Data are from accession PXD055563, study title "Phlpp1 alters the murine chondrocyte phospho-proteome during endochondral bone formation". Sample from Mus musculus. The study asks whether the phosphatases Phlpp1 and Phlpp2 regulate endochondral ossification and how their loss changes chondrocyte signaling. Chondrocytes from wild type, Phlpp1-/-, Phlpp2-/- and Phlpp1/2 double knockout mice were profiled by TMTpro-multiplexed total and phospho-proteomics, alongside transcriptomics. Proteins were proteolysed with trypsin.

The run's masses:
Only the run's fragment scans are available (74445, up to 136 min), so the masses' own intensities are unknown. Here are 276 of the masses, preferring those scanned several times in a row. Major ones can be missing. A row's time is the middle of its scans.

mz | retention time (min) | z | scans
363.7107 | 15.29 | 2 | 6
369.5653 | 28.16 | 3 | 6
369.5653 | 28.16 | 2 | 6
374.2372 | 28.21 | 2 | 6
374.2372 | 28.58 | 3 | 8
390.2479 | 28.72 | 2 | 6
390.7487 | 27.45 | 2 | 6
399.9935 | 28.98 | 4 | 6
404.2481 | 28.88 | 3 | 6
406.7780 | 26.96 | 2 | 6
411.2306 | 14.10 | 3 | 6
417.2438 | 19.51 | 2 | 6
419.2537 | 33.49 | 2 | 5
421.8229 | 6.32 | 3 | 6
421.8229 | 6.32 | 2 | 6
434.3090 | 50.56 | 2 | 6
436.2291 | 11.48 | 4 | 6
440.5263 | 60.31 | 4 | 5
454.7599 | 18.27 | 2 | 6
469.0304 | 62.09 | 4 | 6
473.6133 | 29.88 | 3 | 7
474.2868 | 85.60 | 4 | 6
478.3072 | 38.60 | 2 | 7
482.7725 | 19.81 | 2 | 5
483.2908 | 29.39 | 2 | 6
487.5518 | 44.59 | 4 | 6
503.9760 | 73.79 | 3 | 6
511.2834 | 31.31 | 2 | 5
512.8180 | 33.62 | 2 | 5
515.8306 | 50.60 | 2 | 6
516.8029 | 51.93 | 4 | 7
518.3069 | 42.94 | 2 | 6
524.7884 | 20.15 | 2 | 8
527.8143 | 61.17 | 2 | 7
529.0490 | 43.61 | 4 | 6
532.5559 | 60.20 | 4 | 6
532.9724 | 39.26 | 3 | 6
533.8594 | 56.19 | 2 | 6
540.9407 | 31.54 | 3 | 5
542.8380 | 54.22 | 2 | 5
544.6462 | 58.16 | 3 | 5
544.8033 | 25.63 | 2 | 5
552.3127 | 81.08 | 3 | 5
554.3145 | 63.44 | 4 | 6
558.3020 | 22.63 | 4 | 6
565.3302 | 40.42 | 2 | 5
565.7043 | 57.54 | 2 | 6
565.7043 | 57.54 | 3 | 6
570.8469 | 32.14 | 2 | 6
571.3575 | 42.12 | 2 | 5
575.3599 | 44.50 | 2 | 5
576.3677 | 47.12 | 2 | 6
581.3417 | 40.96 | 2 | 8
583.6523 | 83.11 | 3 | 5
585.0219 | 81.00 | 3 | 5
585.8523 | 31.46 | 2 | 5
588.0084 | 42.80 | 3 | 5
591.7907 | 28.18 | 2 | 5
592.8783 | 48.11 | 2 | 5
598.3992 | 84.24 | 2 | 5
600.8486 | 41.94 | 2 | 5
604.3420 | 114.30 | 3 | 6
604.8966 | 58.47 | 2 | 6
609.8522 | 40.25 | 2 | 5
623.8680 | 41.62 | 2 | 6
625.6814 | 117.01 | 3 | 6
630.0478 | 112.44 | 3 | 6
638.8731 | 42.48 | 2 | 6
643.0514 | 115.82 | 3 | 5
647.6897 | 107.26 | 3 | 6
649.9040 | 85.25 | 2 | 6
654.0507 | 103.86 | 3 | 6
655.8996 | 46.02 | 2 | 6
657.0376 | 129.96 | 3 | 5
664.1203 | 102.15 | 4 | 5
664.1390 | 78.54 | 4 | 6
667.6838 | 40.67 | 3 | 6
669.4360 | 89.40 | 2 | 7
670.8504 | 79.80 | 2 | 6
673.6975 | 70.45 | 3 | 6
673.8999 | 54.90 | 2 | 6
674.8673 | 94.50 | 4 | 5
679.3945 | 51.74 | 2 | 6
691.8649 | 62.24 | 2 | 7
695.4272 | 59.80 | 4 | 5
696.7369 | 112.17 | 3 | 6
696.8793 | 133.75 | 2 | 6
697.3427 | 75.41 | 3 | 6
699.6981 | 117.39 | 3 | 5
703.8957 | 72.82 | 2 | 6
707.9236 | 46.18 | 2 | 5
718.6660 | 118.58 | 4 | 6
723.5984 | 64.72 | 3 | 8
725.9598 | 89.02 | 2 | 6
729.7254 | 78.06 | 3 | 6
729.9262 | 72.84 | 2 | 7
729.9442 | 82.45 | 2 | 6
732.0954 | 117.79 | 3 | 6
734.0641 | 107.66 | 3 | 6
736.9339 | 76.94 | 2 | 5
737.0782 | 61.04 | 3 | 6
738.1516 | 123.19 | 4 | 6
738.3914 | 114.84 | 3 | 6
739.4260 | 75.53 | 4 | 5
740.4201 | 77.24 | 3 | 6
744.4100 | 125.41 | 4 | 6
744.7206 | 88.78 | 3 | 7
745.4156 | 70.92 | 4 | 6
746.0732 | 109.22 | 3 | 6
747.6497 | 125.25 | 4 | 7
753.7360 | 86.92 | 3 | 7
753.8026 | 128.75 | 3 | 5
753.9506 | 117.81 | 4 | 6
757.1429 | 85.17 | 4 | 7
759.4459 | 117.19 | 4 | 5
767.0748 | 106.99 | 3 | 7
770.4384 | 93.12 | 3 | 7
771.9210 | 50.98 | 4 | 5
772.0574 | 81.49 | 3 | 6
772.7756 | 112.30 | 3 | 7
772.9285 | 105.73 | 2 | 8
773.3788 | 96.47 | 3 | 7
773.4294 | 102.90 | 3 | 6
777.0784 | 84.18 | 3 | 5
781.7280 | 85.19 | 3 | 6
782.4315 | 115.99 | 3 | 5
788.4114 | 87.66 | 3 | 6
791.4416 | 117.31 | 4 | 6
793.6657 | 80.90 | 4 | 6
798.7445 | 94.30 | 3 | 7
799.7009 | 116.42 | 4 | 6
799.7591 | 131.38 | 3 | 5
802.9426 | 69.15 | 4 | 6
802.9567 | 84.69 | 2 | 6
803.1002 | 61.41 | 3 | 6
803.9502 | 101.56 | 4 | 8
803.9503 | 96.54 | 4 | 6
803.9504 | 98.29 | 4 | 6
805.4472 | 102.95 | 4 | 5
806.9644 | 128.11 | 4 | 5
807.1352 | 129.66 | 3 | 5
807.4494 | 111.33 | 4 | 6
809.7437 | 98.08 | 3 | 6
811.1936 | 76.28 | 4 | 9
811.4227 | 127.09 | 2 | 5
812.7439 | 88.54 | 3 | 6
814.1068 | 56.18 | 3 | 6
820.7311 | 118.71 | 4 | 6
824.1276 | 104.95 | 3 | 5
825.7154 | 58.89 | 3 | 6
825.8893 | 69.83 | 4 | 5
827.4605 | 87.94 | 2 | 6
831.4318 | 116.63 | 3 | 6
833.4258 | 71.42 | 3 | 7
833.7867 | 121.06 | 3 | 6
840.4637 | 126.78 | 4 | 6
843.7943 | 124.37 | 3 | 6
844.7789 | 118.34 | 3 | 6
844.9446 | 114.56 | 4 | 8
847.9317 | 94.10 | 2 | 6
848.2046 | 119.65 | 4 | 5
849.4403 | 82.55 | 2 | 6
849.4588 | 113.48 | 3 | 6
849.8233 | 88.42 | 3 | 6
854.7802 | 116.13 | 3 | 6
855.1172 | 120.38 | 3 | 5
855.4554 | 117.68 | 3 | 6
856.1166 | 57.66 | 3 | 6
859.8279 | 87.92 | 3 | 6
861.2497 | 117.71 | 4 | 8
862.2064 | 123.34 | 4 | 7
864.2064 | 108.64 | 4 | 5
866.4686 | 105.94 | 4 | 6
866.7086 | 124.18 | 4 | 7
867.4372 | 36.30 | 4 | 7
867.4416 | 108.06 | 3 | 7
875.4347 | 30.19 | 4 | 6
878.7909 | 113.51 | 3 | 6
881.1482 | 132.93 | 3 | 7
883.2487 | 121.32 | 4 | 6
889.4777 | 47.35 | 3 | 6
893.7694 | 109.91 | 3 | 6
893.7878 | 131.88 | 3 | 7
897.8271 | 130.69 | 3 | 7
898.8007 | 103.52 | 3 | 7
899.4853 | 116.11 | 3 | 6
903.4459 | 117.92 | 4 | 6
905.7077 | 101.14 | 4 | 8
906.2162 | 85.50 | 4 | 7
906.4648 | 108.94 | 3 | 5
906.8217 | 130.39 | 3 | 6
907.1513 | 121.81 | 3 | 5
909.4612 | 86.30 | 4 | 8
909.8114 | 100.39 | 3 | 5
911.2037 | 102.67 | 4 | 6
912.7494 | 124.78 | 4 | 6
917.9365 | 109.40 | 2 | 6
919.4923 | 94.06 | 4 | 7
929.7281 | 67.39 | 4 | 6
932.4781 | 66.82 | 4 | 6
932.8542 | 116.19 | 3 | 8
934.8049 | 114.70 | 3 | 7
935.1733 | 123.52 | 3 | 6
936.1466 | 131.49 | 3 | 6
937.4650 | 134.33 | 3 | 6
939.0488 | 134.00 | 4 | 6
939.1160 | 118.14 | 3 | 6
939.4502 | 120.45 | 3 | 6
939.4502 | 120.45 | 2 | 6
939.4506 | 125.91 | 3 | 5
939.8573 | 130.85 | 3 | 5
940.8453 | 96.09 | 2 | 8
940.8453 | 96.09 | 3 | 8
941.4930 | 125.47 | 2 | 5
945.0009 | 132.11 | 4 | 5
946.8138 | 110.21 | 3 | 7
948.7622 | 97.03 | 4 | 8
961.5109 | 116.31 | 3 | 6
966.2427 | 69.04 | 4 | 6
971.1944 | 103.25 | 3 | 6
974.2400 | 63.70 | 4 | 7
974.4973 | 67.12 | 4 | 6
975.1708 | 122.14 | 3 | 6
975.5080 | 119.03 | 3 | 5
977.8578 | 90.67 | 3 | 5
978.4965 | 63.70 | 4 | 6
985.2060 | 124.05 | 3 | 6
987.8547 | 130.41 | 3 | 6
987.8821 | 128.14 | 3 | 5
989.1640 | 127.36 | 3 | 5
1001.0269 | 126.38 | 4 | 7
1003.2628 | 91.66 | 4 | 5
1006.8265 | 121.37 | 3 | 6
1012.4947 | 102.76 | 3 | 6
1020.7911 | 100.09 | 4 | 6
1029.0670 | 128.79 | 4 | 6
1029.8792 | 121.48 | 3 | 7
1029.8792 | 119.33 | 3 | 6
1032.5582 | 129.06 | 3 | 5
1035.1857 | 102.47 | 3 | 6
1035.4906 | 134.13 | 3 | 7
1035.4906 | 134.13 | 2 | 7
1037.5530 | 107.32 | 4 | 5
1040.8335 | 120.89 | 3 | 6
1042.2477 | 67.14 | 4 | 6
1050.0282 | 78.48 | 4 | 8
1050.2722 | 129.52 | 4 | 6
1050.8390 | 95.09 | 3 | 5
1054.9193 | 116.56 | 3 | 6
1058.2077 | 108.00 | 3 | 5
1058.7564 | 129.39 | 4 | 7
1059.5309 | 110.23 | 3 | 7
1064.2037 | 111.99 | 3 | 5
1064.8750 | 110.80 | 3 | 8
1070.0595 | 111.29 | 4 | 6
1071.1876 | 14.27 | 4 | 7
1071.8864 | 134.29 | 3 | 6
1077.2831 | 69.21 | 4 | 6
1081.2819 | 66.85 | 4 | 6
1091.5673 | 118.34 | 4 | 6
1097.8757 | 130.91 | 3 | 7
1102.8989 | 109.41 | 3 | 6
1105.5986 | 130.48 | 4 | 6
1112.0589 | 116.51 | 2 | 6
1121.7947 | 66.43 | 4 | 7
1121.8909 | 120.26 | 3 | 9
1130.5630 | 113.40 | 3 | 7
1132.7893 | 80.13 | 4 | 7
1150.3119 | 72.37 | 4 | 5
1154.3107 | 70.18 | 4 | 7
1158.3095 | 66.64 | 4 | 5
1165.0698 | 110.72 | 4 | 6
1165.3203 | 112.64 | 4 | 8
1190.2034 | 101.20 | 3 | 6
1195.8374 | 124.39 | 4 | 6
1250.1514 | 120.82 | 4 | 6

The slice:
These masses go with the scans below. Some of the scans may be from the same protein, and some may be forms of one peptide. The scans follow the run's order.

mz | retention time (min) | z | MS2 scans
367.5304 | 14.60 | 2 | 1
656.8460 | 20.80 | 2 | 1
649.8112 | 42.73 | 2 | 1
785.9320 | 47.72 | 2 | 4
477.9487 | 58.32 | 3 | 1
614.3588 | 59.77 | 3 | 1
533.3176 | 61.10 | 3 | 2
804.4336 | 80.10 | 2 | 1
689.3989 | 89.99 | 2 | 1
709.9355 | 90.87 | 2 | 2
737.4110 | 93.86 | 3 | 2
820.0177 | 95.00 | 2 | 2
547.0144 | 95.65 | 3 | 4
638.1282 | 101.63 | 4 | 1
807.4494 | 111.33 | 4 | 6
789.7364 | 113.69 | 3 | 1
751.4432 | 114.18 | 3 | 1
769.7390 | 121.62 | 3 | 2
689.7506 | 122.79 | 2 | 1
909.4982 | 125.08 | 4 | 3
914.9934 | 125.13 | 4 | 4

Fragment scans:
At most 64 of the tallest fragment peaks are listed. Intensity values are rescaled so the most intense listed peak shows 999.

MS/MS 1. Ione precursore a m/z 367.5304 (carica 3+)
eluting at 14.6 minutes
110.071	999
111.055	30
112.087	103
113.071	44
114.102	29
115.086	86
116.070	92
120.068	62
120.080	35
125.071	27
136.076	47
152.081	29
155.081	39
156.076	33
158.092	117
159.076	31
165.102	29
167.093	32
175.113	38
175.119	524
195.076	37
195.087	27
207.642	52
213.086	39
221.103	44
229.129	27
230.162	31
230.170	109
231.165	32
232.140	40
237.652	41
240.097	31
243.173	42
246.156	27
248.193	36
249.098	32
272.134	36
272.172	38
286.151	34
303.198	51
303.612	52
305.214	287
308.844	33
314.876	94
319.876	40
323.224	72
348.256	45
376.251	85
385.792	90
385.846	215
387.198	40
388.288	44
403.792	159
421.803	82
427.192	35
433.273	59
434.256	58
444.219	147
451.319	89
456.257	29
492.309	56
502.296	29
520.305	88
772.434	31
Interpreted peaks:
- 110.071: imm(H)
- 112.087: imm(R-NH3)
- 155.081: int. GP
- 158.092: y1-NH3
- 167.093: int. HG-CO
- 175.119: y1
- 195.087: int. HG
- 213.086: int. PD
- 272.134: y2-H2O
- 305.214: tag ion
- 348.256: a1
- 376.251: b1
- 387.198: y3
- 427.192: y4-NH3
- 433.273: b2
- 444.219: y4
- 492.309: a3
- 502.296: b3-H2O
- 520.305: b3
Top candidate: (tmtpro)-AGSHGPDR, 0.98
Source protein: Cytospin-B (Specc1, Q5SXY1)

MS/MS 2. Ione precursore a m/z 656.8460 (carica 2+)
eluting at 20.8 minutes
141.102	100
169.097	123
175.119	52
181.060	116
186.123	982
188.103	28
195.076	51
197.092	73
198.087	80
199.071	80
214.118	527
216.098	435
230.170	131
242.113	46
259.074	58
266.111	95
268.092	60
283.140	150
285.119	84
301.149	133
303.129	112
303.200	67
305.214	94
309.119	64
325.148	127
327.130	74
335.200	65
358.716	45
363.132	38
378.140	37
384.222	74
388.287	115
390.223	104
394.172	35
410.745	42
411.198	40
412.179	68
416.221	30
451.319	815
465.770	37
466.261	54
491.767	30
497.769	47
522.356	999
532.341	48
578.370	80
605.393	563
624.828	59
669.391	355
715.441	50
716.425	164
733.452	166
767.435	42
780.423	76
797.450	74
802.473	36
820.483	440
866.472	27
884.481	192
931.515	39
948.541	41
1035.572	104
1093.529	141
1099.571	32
Interpreted peaks:
- 186.123: a2
- 188.103: int. SQ-CO
- 197.092: b2-NH3
- 198.087: int. SQ-H2O
- 214.118: b2
- 216.098: int. SQ
- 283.140: b3-H2O
- 285.119: int. SQS-H2O
- 301.149: b3
- 303.129: int. SQS
- 305.214: tag ion
- 363.132: int. SQM(ox)
- 411.198: b4-H2O
- 412.179: b4-NH3
- 451.319: y1
- 497.769: y6-H2O(2+)
- 522.356: y2
- 605.393: y3-CH4SO
- 669.391: y3
- 733.452: y4-CH4SO
- 780.423: y4-NH3
- 797.450: y4
- 820.483: y5-CH4SO
- 866.472: y5-H2O
- 884.481: y5
- 948.541: y6-CH4SO
- 1035.572: y7-CH4SO
- 1099.571: y7
Top candidate: NVSQSQM(ox)AK(tmtpro), 0.99
Source protein: Signal recognition particle subunit SRP54 (Srp54, P14576)

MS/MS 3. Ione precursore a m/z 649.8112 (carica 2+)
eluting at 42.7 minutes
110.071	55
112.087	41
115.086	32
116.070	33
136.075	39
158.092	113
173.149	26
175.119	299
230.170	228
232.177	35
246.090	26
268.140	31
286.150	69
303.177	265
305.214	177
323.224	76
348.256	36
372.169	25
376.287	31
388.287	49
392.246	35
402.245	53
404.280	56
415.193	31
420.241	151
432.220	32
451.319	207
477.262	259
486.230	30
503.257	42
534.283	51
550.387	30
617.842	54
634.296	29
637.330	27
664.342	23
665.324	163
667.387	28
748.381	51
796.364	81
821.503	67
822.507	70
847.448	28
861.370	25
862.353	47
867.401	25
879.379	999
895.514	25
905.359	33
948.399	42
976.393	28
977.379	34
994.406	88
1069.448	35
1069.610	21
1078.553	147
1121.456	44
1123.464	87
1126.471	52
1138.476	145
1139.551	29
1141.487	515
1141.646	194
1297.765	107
Interpreted peaks:
- 112.087: imm(R-NH3)
- 158.092: y1-NH3
- 175.119: y1
- 246.090: int. GGM
- 286.150: y3-NH3
- 303.177: y3
- 305.214: tag ion
- 392.246: a1
- 415.193: y4-NH3
- 420.241: b1
- 432.220: y4
- 477.262: b2
- 486.230: y5-NH3
- 503.257: y5
- 534.283: b3
- 634.296: y6
- 637.330: a4
- 665.324: b4
- 796.364: b5
- 861.370: y9-H2O
- 862.353: y9-NH3
- 867.401: b6
- 879.379: y9
Top candidate: (tmtpro)-N(deam)GGMMAEGAR, 0.99
Source protein: Translational activator of cytochrome c oxidase 1 (Taco1, Q8K0Z7)

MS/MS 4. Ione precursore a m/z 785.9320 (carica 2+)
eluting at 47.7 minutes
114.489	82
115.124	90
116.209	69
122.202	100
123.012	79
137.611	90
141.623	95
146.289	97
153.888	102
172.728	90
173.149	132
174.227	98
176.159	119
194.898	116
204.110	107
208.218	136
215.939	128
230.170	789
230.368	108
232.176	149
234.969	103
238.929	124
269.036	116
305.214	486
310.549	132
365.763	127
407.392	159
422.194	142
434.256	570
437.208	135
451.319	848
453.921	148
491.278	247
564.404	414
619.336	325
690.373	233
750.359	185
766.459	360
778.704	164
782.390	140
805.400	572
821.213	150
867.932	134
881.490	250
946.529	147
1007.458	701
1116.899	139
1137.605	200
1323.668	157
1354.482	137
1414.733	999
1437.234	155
Interpreted peaks:
- 305.214: tag ion
- 434.256: b1
- 451.319: y1
- 491.278: b2
- 564.404: y2
- 619.336: b3
- 690.373: b4
- 766.459: y4
- 805.400: b5
- 881.490: y5
- 1007.458: b7
- 1137.605: y8
Top candidate: (tmtpro)-EGQADSDLK(tmtpro), 0.99
Source protein: Probable ATP-dependent RNA helicase DDX27 (Ddx27, Q921N6)

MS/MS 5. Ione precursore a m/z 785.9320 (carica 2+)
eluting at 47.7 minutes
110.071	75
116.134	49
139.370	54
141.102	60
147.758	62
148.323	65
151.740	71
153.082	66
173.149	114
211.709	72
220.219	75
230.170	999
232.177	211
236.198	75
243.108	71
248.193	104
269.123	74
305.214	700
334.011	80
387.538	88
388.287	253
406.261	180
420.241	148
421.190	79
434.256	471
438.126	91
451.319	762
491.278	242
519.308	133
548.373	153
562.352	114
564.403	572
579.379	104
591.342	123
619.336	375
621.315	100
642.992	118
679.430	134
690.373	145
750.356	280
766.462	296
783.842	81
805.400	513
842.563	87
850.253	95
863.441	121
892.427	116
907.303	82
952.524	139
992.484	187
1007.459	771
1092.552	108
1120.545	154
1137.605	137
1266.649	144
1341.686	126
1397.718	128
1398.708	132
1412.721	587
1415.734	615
Same precursor as scan 4 and at about the same time. Recurring here: scan 4's b3, b4, b5, b7, y1, y2, y4 and y8.
Interpreted peaks:
- 305.214: tag ion
- 406.261: a1
- 434.256: b1
- 451.319: y1
- 491.278: b2
- 564.403: y2
- 591.342: a3
- 619.336: b3
- 679.430: y3
- 690.373: b4
- 766.462: y4
- 805.400: b5
- 892.427: b6
- 952.524: y6
- 1007.459: b7
- 1092.552: a8
- 1120.545: b8
- 1137.605: y8
Top candidate: (tmtpro)-EGQADSDLK(tmtpro), 0.99
Source protein: Probable ATP-dependent RNA helicase DDX27 (Ddx27, Q921N6)

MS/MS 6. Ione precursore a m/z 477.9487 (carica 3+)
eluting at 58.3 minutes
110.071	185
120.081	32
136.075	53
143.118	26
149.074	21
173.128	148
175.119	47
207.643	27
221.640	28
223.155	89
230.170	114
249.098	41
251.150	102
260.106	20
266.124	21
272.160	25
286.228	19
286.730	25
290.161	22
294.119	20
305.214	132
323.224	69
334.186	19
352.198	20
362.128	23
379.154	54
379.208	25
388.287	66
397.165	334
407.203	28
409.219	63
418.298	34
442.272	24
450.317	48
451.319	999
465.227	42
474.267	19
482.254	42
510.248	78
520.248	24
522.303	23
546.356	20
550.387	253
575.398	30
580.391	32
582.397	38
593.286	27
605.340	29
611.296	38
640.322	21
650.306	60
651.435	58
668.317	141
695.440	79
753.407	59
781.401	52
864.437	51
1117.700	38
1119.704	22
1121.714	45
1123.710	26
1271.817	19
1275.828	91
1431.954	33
Interpreted peaks:
- 110.071: imm(H)
- 223.155: int. HI-CO
- 251.150: int. HI
- 260.106: b2
- 266.124: int. QH
- 272.160: int. ITG
- 305.214: tag ion
- 334.186: int. HIT-H2O
- 352.198: int. HIT
- 379.154: b3-H2O
- 379.208: int. QHI
- 397.165: b3
- 409.219: int. HITG
- 451.319: y1
- 482.254: b9-H2O(2+)
- 510.248: b4
- 550.387: y2
- 593.286: b5-H2O
- 611.296: b5
- 640.322: a6
- 650.306: b6-H2O
- 651.435: y3
- 668.317: b6
- 753.407: a7
- 781.401: b7
- 864.437: b8-H2O
Top candidate: MQHITGLTVK(tmtpro), 0.99
Source protein: Prolyl 4-hydroxylase subunit alpha-2 (P4ha2, Q60716)

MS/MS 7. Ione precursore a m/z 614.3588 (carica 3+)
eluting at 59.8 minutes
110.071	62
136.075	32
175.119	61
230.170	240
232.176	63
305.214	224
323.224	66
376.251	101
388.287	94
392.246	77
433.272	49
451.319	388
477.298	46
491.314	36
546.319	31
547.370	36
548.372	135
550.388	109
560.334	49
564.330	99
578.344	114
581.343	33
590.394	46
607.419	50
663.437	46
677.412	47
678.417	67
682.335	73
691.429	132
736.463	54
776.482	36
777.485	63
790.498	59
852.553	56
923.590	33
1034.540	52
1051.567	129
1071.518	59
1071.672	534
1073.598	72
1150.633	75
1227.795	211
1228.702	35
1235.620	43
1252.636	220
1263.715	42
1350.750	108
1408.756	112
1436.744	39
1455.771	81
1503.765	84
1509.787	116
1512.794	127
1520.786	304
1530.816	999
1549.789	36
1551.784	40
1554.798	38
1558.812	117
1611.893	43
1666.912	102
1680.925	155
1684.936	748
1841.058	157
Interpreted peaks:
- 305.214: tag ion
- 392.246: b1
- 451.319: y1
- 491.314: b2
- 560.334: b3-H2O
- 578.344: b3
- 590.394: y2-NH3
- 607.419: y2
- 663.437: a4
- 691.429: b4
- 736.463: y3
- 790.498: b5
- 1034.540: y6-NH3
- 1051.567: y6
- 1150.633: y7
- 1263.715: y8
- 1350.750: y9
- 1841.058: precursor
Top candidate: (tmtpro)-SVSLVGEEERK(tmtpro), 0.99
Source protein: Probable ATP-dependent RNA helicase DDX27 (Ddx27, Q921N6)

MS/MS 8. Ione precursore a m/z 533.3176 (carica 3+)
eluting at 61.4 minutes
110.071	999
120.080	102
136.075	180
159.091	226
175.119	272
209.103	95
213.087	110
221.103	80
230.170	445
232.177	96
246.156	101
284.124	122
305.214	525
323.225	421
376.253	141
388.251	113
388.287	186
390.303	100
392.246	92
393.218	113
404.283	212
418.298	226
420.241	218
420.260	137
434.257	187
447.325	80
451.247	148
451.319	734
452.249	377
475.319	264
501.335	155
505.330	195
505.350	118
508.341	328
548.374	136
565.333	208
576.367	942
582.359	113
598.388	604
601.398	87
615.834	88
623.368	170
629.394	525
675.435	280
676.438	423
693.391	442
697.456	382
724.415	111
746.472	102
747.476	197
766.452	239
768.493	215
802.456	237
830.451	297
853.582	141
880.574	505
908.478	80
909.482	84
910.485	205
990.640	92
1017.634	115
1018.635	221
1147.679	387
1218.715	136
Interpreted peaks:
- 110.071: imm(H)
- 120.080: imm(F)
- 305.214: tag ion
- 451.247: b5(2+)
- 451.319: y1
- 452.249: b1
- 501.335: b2-CH4SO
- 565.333: b2
- 598.388: y2
- 629.394: b3-CH4SO
- 693.391: b3
- 697.456: y3
- 766.452: b4-CH4SO
- 768.493: y4
- 802.456: a4
- 830.451: b4
Top candidate: (tmtpro)-M(ox)IQHAVFK(tmtpro), 0.99
Source protein: Signal recognition particle subunit SRP54 (Srp54, P14576)

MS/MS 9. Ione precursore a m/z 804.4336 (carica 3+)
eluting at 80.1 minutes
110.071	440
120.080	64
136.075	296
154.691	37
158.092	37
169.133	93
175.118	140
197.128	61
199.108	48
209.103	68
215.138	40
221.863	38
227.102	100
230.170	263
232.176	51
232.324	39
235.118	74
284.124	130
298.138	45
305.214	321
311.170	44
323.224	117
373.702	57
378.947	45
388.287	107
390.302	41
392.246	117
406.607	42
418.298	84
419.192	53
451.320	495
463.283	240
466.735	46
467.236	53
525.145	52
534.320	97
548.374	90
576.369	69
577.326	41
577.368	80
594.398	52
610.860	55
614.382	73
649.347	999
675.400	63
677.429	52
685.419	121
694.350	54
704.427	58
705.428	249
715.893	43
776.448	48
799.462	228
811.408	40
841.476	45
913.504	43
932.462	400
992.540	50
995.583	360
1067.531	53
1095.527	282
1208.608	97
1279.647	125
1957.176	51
Interpreted peaks:
- 110.071: imm(H)
- 136.075: imm(Y)
- 169.133: int. PV-CO
- 197.128: int. PV
- 199.108: int. PE-CO
- 209.103: int. AH
- 227.102: int. PE
- 235.118: int. HP
- 284.124: int. ADP
- 305.214: tag ion
- 311.170: int. PVN
- 392.246: b1
- 451.320: y1
- 463.283: b2
- 534.320: b3
- 614.382: y2
- 649.347: b4
- 685.419: y3
- 799.462: y4
- 932.462: b7
- 995.583: y6
- 1067.531: a8
- 1095.527: b8
- 1208.608: b9
- 1279.647: b10
Top candidate: (tmtpro)-SAADPEGYLAHPVNAYK(tmtpro), 0.99
Source protein: Prolyl 4-hydroxylase subunit alpha-2 (P4ha2, Q60716)

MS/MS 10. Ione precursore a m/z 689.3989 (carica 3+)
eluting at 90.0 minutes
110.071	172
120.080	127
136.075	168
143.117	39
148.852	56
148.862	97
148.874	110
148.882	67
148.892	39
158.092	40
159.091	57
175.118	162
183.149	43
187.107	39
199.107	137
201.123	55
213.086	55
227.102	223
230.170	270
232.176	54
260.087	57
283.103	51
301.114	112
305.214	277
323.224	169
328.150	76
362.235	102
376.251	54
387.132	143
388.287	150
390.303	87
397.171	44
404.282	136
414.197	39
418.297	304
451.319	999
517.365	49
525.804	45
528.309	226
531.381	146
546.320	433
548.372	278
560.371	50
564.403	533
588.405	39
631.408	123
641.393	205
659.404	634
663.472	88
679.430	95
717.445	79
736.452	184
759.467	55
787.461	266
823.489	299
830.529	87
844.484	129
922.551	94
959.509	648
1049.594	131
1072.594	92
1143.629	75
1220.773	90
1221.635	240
Interpreted peaks: no ion series assigned
Top candidate: no confident match
Some peaks fit a peptide that may have been co-isolated: (tmtpro)-GPSLQGDLAVSGDIK(tmtpro)/3 at m/z 689.06, with y1 451.319, b3 546.320, y2 564.403, b4 659.404, y3 679.430, y4 736.452, b5 787.461, y5 823.489, b6 844.484, y6 922.551, b7 959.509, b8 1072.594, b9 1143.629

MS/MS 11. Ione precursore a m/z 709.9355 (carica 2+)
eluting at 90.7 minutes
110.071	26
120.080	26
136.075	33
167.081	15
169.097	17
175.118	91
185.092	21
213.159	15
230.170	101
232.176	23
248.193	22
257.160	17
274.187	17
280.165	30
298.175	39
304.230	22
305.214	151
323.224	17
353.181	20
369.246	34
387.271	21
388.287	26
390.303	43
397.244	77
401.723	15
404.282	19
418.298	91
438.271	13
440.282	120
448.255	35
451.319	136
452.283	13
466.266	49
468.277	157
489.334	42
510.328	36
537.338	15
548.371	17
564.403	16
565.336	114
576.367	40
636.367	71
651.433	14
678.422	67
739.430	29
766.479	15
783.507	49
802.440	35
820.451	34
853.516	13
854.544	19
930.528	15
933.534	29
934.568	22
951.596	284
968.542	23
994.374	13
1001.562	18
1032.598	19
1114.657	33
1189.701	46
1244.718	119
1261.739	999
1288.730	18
Interpreted peaks:
- 136.075: imm(Y)
- 175.118: y1
- 257.160: y2-NH3
- 274.187: y2
- 280.165: int. PSL-H2O
- 298.175: int. PSL
- 305.214: tag ion
- 353.181: int. PAPS
- 387.271: y3
- 397.244: int. PSLV
- 440.282: a1
- 466.266: int. PAPSL
- 468.277: b1
- 510.328: int. PSLVI
- 537.338: a2
- 565.336: int. PAPSLV
- 636.367: b3
- 766.479: y7-NH3
- 783.507: y7
- 802.440: b5-H2O
- 820.451: b5
- 854.544: y8
- 933.534: b6
- 934.568: y9-NH3
- 951.596: y9
- 1032.598: b7
Top candidate: (tmtpro)-YPAPSLVIVR, 0.99
Source protein: Transmembrane protein 59 (Tmem59, Q9QY73)

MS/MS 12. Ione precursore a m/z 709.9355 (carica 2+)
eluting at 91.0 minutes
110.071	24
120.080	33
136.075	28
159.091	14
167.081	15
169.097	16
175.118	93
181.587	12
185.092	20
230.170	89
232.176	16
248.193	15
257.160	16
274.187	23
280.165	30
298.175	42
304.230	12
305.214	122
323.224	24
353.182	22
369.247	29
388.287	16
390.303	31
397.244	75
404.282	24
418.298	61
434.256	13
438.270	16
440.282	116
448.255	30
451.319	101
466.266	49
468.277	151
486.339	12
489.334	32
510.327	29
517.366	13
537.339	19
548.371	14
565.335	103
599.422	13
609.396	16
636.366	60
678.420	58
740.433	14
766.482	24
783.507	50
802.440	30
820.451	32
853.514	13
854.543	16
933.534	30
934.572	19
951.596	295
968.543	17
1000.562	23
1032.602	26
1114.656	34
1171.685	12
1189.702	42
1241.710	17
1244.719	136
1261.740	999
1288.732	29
The same precursor as scan 11 and at about the same time. The peaks in common include that scan's b5, b6, b7, y1, y2, y7, y8 and y9.
Interpreted peaks:
- 136.075: imm(Y)
- 175.118: y1
- 257.160: y2-NH3
- 274.187: y2
- 280.165: int. PSL-H2O
- 298.175: int. PSL
- 305.214: tag ion
- 353.182: int. PAPS
- 397.244: int. PSLV
- 440.282: a1
- 466.266: int. PAPSL
- 468.277: b1
- 486.339: y4
- 510.327: int. PSLVI
- 537.339: a2
- 565.335: b2
- 599.422: y5
- 609.396: int. PSLVIV
- 636.366: b3
- 766.482: y7-NH3
- 783.507: y7
- 802.440: b5-H2O
- 820.451: b5
- 854.543: y8
- 933.534: b6
- 934.572: y9-NH3
- 951.596: y9
- 1032.602: b7
Top candidate: (tmtpro)-YPAPSLVIVR, 0.99
Source protein: Transmembrane protein 59 (Tmem59, Q9QY73)

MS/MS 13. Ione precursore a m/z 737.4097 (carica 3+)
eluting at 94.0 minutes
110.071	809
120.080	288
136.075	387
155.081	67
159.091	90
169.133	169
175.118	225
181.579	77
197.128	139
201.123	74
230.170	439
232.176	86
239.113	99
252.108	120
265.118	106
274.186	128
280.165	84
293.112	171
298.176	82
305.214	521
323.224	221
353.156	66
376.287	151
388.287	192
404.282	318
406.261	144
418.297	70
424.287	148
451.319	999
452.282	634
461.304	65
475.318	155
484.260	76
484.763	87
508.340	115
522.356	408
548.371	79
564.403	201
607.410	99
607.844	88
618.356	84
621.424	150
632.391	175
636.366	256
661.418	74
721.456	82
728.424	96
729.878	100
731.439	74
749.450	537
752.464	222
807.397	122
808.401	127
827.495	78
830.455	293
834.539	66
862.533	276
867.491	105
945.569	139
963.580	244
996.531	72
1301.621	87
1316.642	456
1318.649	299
Interpreted peaks:
- 110.071: imm(H)
- 120.080: imm(F)
- 201.123: int. SL
- 239.113: int. TH
- 252.108: int. HN
- 280.165: int. PSL-H2O
- 298.176: int. PSL
- 305.214: tag ion
- 353.156: int. THN
- 424.287: a1
- 451.319: y1
- 452.282: b1
- 522.356: y2
- 607.844: b8(2+)
- 618.356: b3-H2O
- 621.424: y3
- 636.366: b3
- 721.456: a4
- 729.878: b10(2+)
- 731.439: b4-H2O
- 749.450: b4
- 752.464: y4
- 834.539: a5
- 862.533: b5
- 867.491: y5
- 945.569: b6-H2O
- 963.580: b6
- 996.531: y6
Top candidate: (tmtpro)-FPSLLTHNEN(deam)MVAK(tmtpro), 0.99
Source protein: Large ribosomal subunit protein uL1 (Rpl10a, P53026)

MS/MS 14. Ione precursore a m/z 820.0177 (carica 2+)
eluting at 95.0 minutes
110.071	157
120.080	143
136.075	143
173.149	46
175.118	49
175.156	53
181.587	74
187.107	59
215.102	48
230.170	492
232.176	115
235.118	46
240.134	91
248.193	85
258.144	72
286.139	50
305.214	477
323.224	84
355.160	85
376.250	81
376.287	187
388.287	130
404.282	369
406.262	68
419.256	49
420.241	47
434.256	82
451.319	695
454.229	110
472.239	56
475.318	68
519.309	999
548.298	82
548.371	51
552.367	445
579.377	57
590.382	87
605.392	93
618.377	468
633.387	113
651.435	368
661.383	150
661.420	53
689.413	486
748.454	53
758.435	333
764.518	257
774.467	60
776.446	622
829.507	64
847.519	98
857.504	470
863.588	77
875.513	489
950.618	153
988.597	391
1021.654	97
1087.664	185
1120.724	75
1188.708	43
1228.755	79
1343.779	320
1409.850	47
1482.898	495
Interpreted peaks:
- 187.107: int. SV
- 215.102: int. DV
- 240.134: int. VAS-H2O
- 258.144: int. VAS
- 286.139: int. DVA
- 305.214: tag ion
- 376.287: a1
- 404.282: b1
- 451.319: y1
- 519.309: b2
- 552.367: y2
- 590.382: a3
- 618.377: b3
- 651.435: y3
- 661.420: a4
- 689.413: b4
- 748.454: a5
- 758.435: b5-H2O
- 764.518: y4
- 776.446: b5
- 847.519: a6
- 857.504: b6-H2O
- 863.588: y5
- 875.513: b6
- 950.618: y6
- 988.597: b7
- 1021.654: y7
- 1087.664: b8
- 1120.724: y8
- 1188.708: b9
Top candidate: (tmtpro)-VDVASVIVTK(tmtpro), 0.99
Source protein: Signal recognition particle subunit SRP54 (Srp54, P14576)
Apparently also in the isolation window: (tmtpro)-EGGLLTLAGAK(tmtpro)/2 at m/z 819.51, with b3 548.298, y3 579.377, b4 661.383, b5 774.467

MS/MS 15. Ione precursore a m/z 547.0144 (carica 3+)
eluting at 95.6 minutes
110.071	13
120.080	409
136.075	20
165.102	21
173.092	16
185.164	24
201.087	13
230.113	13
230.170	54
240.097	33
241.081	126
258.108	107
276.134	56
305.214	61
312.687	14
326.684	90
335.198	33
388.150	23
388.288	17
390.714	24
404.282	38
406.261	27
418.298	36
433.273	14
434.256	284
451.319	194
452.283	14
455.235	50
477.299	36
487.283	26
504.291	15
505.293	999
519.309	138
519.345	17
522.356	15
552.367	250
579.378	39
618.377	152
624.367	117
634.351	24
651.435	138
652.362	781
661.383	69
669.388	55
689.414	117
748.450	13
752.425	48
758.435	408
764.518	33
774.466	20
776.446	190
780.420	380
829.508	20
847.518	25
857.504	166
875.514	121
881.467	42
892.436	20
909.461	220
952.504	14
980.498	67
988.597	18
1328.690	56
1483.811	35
Same neutral mass as scan 14, at another charge. The peaks in common include scan 14's b4, b5, b6, b7, y1, y2, y3 and y4.
Interpreted peaks:
- 305.214: tag ion
- 404.282: b1
- 451.319: y1
- 519.309: b2
- 552.367: y2
- 618.377: b3
- 651.435: y3
- 689.414: b4
- 748.450: a5
- 758.435: b5-H2O
- 764.518: y4
- 776.446: b5
- 847.518: a6
- 857.504: b6-H2O
- 875.514: b6
- 988.597: b7
Top candidate: (tmtpro)-VDVASVIVTK(tmtpro), 0.99
Source protein: Signal recognition particle subunit SRP54 (Srp54, P14576)

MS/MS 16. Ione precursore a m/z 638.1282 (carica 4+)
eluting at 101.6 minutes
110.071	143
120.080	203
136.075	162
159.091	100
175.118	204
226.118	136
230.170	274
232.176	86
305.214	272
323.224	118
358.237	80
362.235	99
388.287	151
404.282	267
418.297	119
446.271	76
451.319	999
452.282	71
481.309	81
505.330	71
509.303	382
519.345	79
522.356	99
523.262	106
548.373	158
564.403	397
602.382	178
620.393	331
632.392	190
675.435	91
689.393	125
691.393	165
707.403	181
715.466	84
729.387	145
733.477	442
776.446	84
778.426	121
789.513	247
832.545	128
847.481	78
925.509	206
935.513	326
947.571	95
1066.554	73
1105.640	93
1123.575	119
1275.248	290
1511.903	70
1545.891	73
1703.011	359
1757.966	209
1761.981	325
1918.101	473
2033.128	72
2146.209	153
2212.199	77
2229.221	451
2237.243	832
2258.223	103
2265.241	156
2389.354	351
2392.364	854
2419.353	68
Interpreted peaks: no ion series assigned
Top candidate: no peptide assigned

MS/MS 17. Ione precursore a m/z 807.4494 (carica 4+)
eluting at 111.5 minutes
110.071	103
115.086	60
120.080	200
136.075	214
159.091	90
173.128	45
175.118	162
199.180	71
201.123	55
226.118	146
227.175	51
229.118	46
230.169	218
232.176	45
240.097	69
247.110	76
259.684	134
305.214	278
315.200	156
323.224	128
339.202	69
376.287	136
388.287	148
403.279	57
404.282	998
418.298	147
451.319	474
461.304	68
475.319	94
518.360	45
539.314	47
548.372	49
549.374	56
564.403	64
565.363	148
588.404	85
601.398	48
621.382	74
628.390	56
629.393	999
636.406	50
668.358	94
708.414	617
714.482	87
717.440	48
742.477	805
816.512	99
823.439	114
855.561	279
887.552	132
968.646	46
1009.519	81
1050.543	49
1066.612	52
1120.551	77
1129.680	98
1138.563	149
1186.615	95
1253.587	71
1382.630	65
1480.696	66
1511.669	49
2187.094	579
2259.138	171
Interpreted peaks:
- 110.071: imm(H)
- 120.080: imm(F)
- 159.091: imm(W)
- 175.118: y1
- 199.180: int. LL-CO
- 226.118: int. PQ
- 227.175: int. LL
- 305.214: tag ion
- 339.202: int. PQL
- 376.287: a1
- 404.282: b1
- 601.398: a3
- 621.382: y5
- 629.393: b3
- 636.406: int. PQLLIA
- 708.414: y6
- 714.482: a4
- 742.477: b4
- 823.439: y7
- 855.561: b5
- 968.646: b6
- 1009.519: y8
- 1050.543: int. PFK(tmtpro)EED
- 1120.551: y9-H2O
- 1138.563: y9
- 1186.615: y17(2+)
- 1253.587: y10
- 1382.630: y11
- 1511.669: y12
- 2259.138: y16
Top candidate: (tmtpro)-VPQLLIAPFK(tmtpro)EEDEWDSPHIVR, 0.99
Source protein: Prolyl 4-hydroxylase subunit alpha-2 (P4ha2, Q60716)

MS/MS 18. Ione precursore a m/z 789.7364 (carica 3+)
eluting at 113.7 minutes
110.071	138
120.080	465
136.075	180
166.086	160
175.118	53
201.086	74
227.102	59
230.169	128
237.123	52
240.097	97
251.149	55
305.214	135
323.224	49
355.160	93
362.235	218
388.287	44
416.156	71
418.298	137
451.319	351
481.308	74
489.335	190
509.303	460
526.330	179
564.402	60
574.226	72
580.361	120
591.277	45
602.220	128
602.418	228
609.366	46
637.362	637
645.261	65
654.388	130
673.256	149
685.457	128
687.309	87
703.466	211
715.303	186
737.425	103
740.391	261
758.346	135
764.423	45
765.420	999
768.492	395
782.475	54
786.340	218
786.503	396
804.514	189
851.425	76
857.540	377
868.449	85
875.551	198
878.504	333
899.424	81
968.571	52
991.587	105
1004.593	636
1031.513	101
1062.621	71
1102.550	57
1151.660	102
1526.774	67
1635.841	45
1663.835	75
Interpreted peaks:
- 110.071: imm(H)
- 120.080: imm(F)
- 136.075: imm(Y)
- 166.086: y1
- 237.123: y2
- 305.214: tag ion
- 355.160: int. PEQ
- 362.235: b1
- 416.156: int. YDH
- 481.308: a2
- 509.303: b2
- 591.277: y5
- 609.366: a3
- 637.362: b3
- 737.425: a4
- 765.420: b4
- 878.504: b5
- 991.587: b6
- 1062.621: b7
- 1526.774: b11
- 1635.841: a12
- 1663.835: b12
Top candidate: (tmtpro)-GFQQILAGEYDHLPEQAF, 0.99
Source protein: ATP synthase F(1) complex catalytic subunit beta, mitochondrial (Atp5f1b, P56480)

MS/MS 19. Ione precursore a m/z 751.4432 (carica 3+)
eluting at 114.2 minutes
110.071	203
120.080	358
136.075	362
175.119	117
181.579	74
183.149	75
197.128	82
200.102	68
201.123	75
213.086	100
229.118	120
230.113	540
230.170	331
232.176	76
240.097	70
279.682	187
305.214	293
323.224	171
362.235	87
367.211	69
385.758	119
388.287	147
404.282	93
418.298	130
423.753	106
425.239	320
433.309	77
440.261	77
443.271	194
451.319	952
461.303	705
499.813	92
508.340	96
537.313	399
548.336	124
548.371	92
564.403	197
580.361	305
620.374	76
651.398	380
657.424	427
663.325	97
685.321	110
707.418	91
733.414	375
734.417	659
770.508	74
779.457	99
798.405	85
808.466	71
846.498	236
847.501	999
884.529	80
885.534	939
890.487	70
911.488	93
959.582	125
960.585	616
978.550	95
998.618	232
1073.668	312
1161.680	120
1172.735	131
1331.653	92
Interpreted peaks:
- 136.075: imm(Y)
- 305.214: tag ion
- 362.235: b1
- 425.239: int. PVLD
- 433.309: a2
- 451.319: y1
- 461.303: b2
- 537.313: y7-H2O(2+)
- 580.361: y2
- 651.398: y3
- 657.424: b4
- 770.508: b5
- 779.457: y4
- 885.534: b6
- 890.487: y5-NH3
- 978.550: y6
- 998.618: b7
- 1161.680: b8
Top candidate: (tmtpro)-GVPVLDLYLAQQAEK(tmtpro), 0.99
Source protein: Metalloprotease TIKI2 (Trabd2b, B1ATG9)

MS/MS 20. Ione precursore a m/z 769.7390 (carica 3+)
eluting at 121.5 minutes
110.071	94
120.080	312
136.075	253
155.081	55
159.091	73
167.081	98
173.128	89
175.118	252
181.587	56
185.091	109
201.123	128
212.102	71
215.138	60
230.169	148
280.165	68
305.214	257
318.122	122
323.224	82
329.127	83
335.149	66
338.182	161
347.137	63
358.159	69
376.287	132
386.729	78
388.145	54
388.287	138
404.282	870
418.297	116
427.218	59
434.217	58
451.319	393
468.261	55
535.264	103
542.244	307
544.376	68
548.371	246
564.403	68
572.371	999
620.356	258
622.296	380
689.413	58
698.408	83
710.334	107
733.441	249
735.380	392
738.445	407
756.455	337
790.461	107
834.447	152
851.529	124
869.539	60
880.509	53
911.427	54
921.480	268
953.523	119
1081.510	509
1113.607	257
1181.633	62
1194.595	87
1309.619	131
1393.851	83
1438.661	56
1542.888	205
Interpreted peaks:
- 167.081: int. PS-H2O
- 173.128: int. SI-CO
- 175.118: y1
- 185.091: int. PS
- 201.123: int. SI
- 305.214: tag ion
- 318.122: y2-NH3
- 329.127: int. C(cam)SV-H2O
- 335.149: y2
- 347.137: int. C(cam)SV
- 358.159: int. IED
- 376.287: a1
- 404.282: b1
- 427.218: int. PSIE
- 434.217: y3
- 535.264: y4
- 542.244: int. PSIED
- 544.376: a3
- 572.371: b3
- 622.296: y5
- 735.380: y6
- 738.445: b5-H2O
- 756.455: b5
- 834.447: y7
- 851.529: b6-H2O
- 869.539: b6
- 921.480: y8
- 1081.510: y9
- 1113.607: b8
- 1194.595: y10
- 1309.619: y11
- 1438.661: y12
Top candidate: (tmtpro)-VPAPSIEDIC(cam)SVLSTVC(cam)R, 0.99
Source protein: Replication factor C subunit 3 (Rfc3, Q8R323)

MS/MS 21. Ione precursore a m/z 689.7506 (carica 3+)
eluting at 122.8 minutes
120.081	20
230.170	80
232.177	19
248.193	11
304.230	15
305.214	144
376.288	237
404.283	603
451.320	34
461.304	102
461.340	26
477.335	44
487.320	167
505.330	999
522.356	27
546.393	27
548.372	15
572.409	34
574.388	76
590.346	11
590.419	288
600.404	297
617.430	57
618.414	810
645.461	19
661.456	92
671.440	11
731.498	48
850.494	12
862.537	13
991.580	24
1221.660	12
Interpreted peaks:
- 305.214: tag ion
- 451.320: y1
- 477.335: a2
- 487.320: b2-H2O
- 505.330: b2
- 522.356: y2
- 590.419: a3
- 600.404: b3-H2O
- 618.414: b3
- 731.498: b4
- 850.494: y5
- 862.537: b5
- 991.580: b6
Top candidate: (tmtpro)-TVLIMELIN(deam)NVAK(tmtpro), 0.50; (tmtpro)-TVLIMELINN(deam)VAK(tmtpro), 0.45
The doubt is over which residue is modified.
Source protein: ATP synthase F(1) complex catalytic subunit beta, mitochondrial (Atp5f1b, P56480)

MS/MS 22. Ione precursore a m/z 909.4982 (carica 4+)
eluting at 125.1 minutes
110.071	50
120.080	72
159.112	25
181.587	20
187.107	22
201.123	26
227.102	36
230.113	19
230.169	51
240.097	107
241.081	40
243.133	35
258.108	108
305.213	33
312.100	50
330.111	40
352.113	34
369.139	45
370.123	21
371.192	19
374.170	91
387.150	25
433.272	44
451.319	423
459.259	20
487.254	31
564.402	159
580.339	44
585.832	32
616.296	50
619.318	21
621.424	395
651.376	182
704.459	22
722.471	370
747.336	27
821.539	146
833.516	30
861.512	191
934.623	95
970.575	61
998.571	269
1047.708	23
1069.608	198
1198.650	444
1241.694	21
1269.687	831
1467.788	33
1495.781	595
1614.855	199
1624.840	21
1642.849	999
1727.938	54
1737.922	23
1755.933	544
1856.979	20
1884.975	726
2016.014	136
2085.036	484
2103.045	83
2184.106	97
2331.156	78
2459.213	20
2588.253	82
Interpreted peaks:
- 110.071: imm(H)
- 120.080: imm(F)
- 159.112: int. SV-CO
- 187.107: int. SV
- 201.123: int. VT
- 227.102: int. PE
- 230.113: int. EQ-CO
- 240.097: int. EQ-H2O
- 243.133: int. IE
- 258.108: int. EQ
- 305.213: tag ion
- 369.139: int. EQE-H2O
- 371.192: int. QEI
- 374.170: int. PEF
- 387.150: int. EQE
- 433.272: b1
- 451.319: y1
- 487.254: int. PEFI
- 564.402: y2
- 580.339: b2
- 616.296: int. PEFIE
- 619.318: int. PIHAEA
- 621.424: y3
- 651.376: b3
- 704.459: y4-H2O
- 722.471: y4
- 747.336: int. PEFIEM
- 821.539: y5
- 833.516: a5
- 861.512: b5
- 934.623: y6
- 970.575: a6
- 998.571: b6
- 1047.708: y7
- 1069.608: b7
- 1198.650: b8
- 1241.694: a9
- 1269.687: b9
- 1467.788: a11
- 1495.781: b11
- 1614.855: a12
- 1624.840: b12-H2O
- 1642.849: b12
- 1727.938: a13
- 1737.922: b13-H2O
- 1755.933: b13
- 1856.979: a14
- 1884.975: b14
- 2016.014: b15
- 2085.036: b16-H2O
- 2103.045: b16
- 2184.106: b17-H2O
- 2331.156: b18
- 2459.213: b19
- 2588.253: b20
Top candidate: (tmtpro)-QFAPIHAEAPEFIEMSVEQEILVTGIK(tmtpro), 0.99
Source protein: ATP synthase F(1) complex catalytic subunit beta, mitochondrial (Atp5f1b, P56480)

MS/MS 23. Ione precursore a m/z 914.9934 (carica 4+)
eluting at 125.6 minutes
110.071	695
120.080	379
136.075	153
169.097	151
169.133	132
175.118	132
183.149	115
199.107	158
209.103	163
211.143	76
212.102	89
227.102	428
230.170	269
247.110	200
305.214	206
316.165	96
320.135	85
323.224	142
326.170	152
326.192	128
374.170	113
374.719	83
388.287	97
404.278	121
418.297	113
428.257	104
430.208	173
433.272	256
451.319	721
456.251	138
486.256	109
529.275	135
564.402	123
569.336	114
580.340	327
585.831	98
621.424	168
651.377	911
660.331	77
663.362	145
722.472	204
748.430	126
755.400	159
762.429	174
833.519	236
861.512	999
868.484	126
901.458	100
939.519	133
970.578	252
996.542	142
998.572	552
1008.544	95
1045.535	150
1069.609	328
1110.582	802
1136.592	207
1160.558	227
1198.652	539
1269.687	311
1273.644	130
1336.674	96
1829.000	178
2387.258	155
Compared with scan 22, the neutral mass is about 21.98 Da heavier. The peaks in common include scan 22's b6, b7, b8, b9, y1, y2, y3 and y4.
Interpreted peaks:
- 110.071: imm(H)
- 120.080: imm(F)
- 169.097: int. AP
- 183.149: int. PI-CO
- 199.107: int. PE-CO
- 209.103: int. HA
- 211.143: int. PI
- 227.102: int. PE
- 305.214: tag ion
- 316.165: int. FAP
- 374.170: int. PEF
- 433.272: b1
- 451.319: y1
- 564.402: y2
- 580.340: b2
- 621.424: y3
- 651.377: b3
- 722.472: y4
- 748.430: b4
- 833.519: a5
- 861.512: b5
- 970.578: a6
- 998.572: b6
- 1069.609: b7
- 1198.652: b8
- 1269.687: b9
Top candidate: (tmtpro)-QFAPIHAEAPEFIEMSVEQEILVTGIK(tmtpro) plus a sodium ion in place of a proton (+21.982 Da), site not determined, 0.90
Source protein: ATP synthase F(1) complex catalytic subunit beta, mitochondrial (Atp5f1b, P56480)

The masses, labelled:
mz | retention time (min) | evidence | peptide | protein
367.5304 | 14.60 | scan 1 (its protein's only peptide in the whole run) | (tmtpro)-AGSHGPDR | Specc1 (rests on one peptide)
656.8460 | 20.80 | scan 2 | NVSQSQM(ox)AK(tmtpro) | Srp54
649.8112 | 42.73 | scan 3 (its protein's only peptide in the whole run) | (tmtpro)-N(deam)GGMMAEGAR | Taco1 (rests on one peptide)
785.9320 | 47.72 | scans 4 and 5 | (tmtpro)-EGQADSDLK(tmtpro) | Ddx27
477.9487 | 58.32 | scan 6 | MQHITGLTVK(tmtpro) | P4ha2
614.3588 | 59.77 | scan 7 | (tmtpro)-SVSLVGEEERK(tmtpro) | Ddx27
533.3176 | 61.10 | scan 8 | (tmtpro)-M(ox)IQHAVFK(tmtpro) | Srp54
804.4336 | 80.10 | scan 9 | (tmtpro)-SAADPEGYLAHPVNAYK(tmtpro) | P4ha2
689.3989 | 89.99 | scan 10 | no label | -
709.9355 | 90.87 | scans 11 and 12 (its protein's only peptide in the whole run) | (tmtpro)-YPAPSLVIVR | Tmem59 (rests on one peptide)
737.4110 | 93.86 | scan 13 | (tmtpro)-FPSLLTHNEN(deam)MVAK(tmtpro) | Rpl10a
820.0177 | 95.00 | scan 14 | (tmtpro)-VDVASVIVTK(tmtpro) | Srp54
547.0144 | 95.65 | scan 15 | (tmtpro)-VDVASVIVTK(tmtpro) | Srp54
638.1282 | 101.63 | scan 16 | no label | -
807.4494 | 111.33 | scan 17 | (tmtpro)-VPQLLIAPFK(tmtpro)EEDEWDSPHIVR | P4ha2
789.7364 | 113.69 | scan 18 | (tmtpro)-GFQQILAGEYDHLPEQAF | Atp5f1b
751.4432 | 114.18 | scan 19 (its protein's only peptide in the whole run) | (tmtpro)-GVPVLDLYLAQQAEK(tmtpro) | Trabd2b (rests on one peptide)
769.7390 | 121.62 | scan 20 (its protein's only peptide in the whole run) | (tmtpro)-VPAPSIEDIC(cam)SVLSTVC(cam)R | Rfc3 (rests on one peptide)
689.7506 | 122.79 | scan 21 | (tmtpro)-TVLIMELIN(deam)NVAK(tmtpro) (site uncertain) | Atp5f1b
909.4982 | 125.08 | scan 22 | (tmtpro)-QFAPIHAEAPEFIEMSVEQEILVTGIK(tmtpro) | Atp5f1b
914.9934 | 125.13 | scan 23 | (tmtpro)-QFAPIHAEAPEFIEMSVEQEILVTGIK(tmtpro) with a sodium ion in place of a proton (+21.982 Da); the site is not settled | Atp5f1b

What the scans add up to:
- Scans 2, 8, 14 and 15: 3 peptides of Signal recognition particle subunit SRP54 (Srp54, P14576). These scans cover residues 74-81, 240-249 and 449-457 of its 504 residues.
- Scans 4, 5 and 7: 2 peptides of Probable ATP-dependent RNA helicase DDX27 (Ddx27, Q921N6). These scans cover residues 113-121 and 529-539 of its 760 residues.
- Scans 6, 9 and 17: 3 peptides of Prolyl 4-hydroxylase subunit alpha-2 (P4ha2, Q60716). These scans cover residues 74-90, 321-342 and 404-413 of its 537 residues.
- Scans 18, 21, 22 and 23: 3 peptides of ATP synthase F(1) complex catalytic subunit beta, mitochondrial (Atp5f1b, P56480). These scans cover residues 162-188, 213-225 and 490-507 of its 529 residues.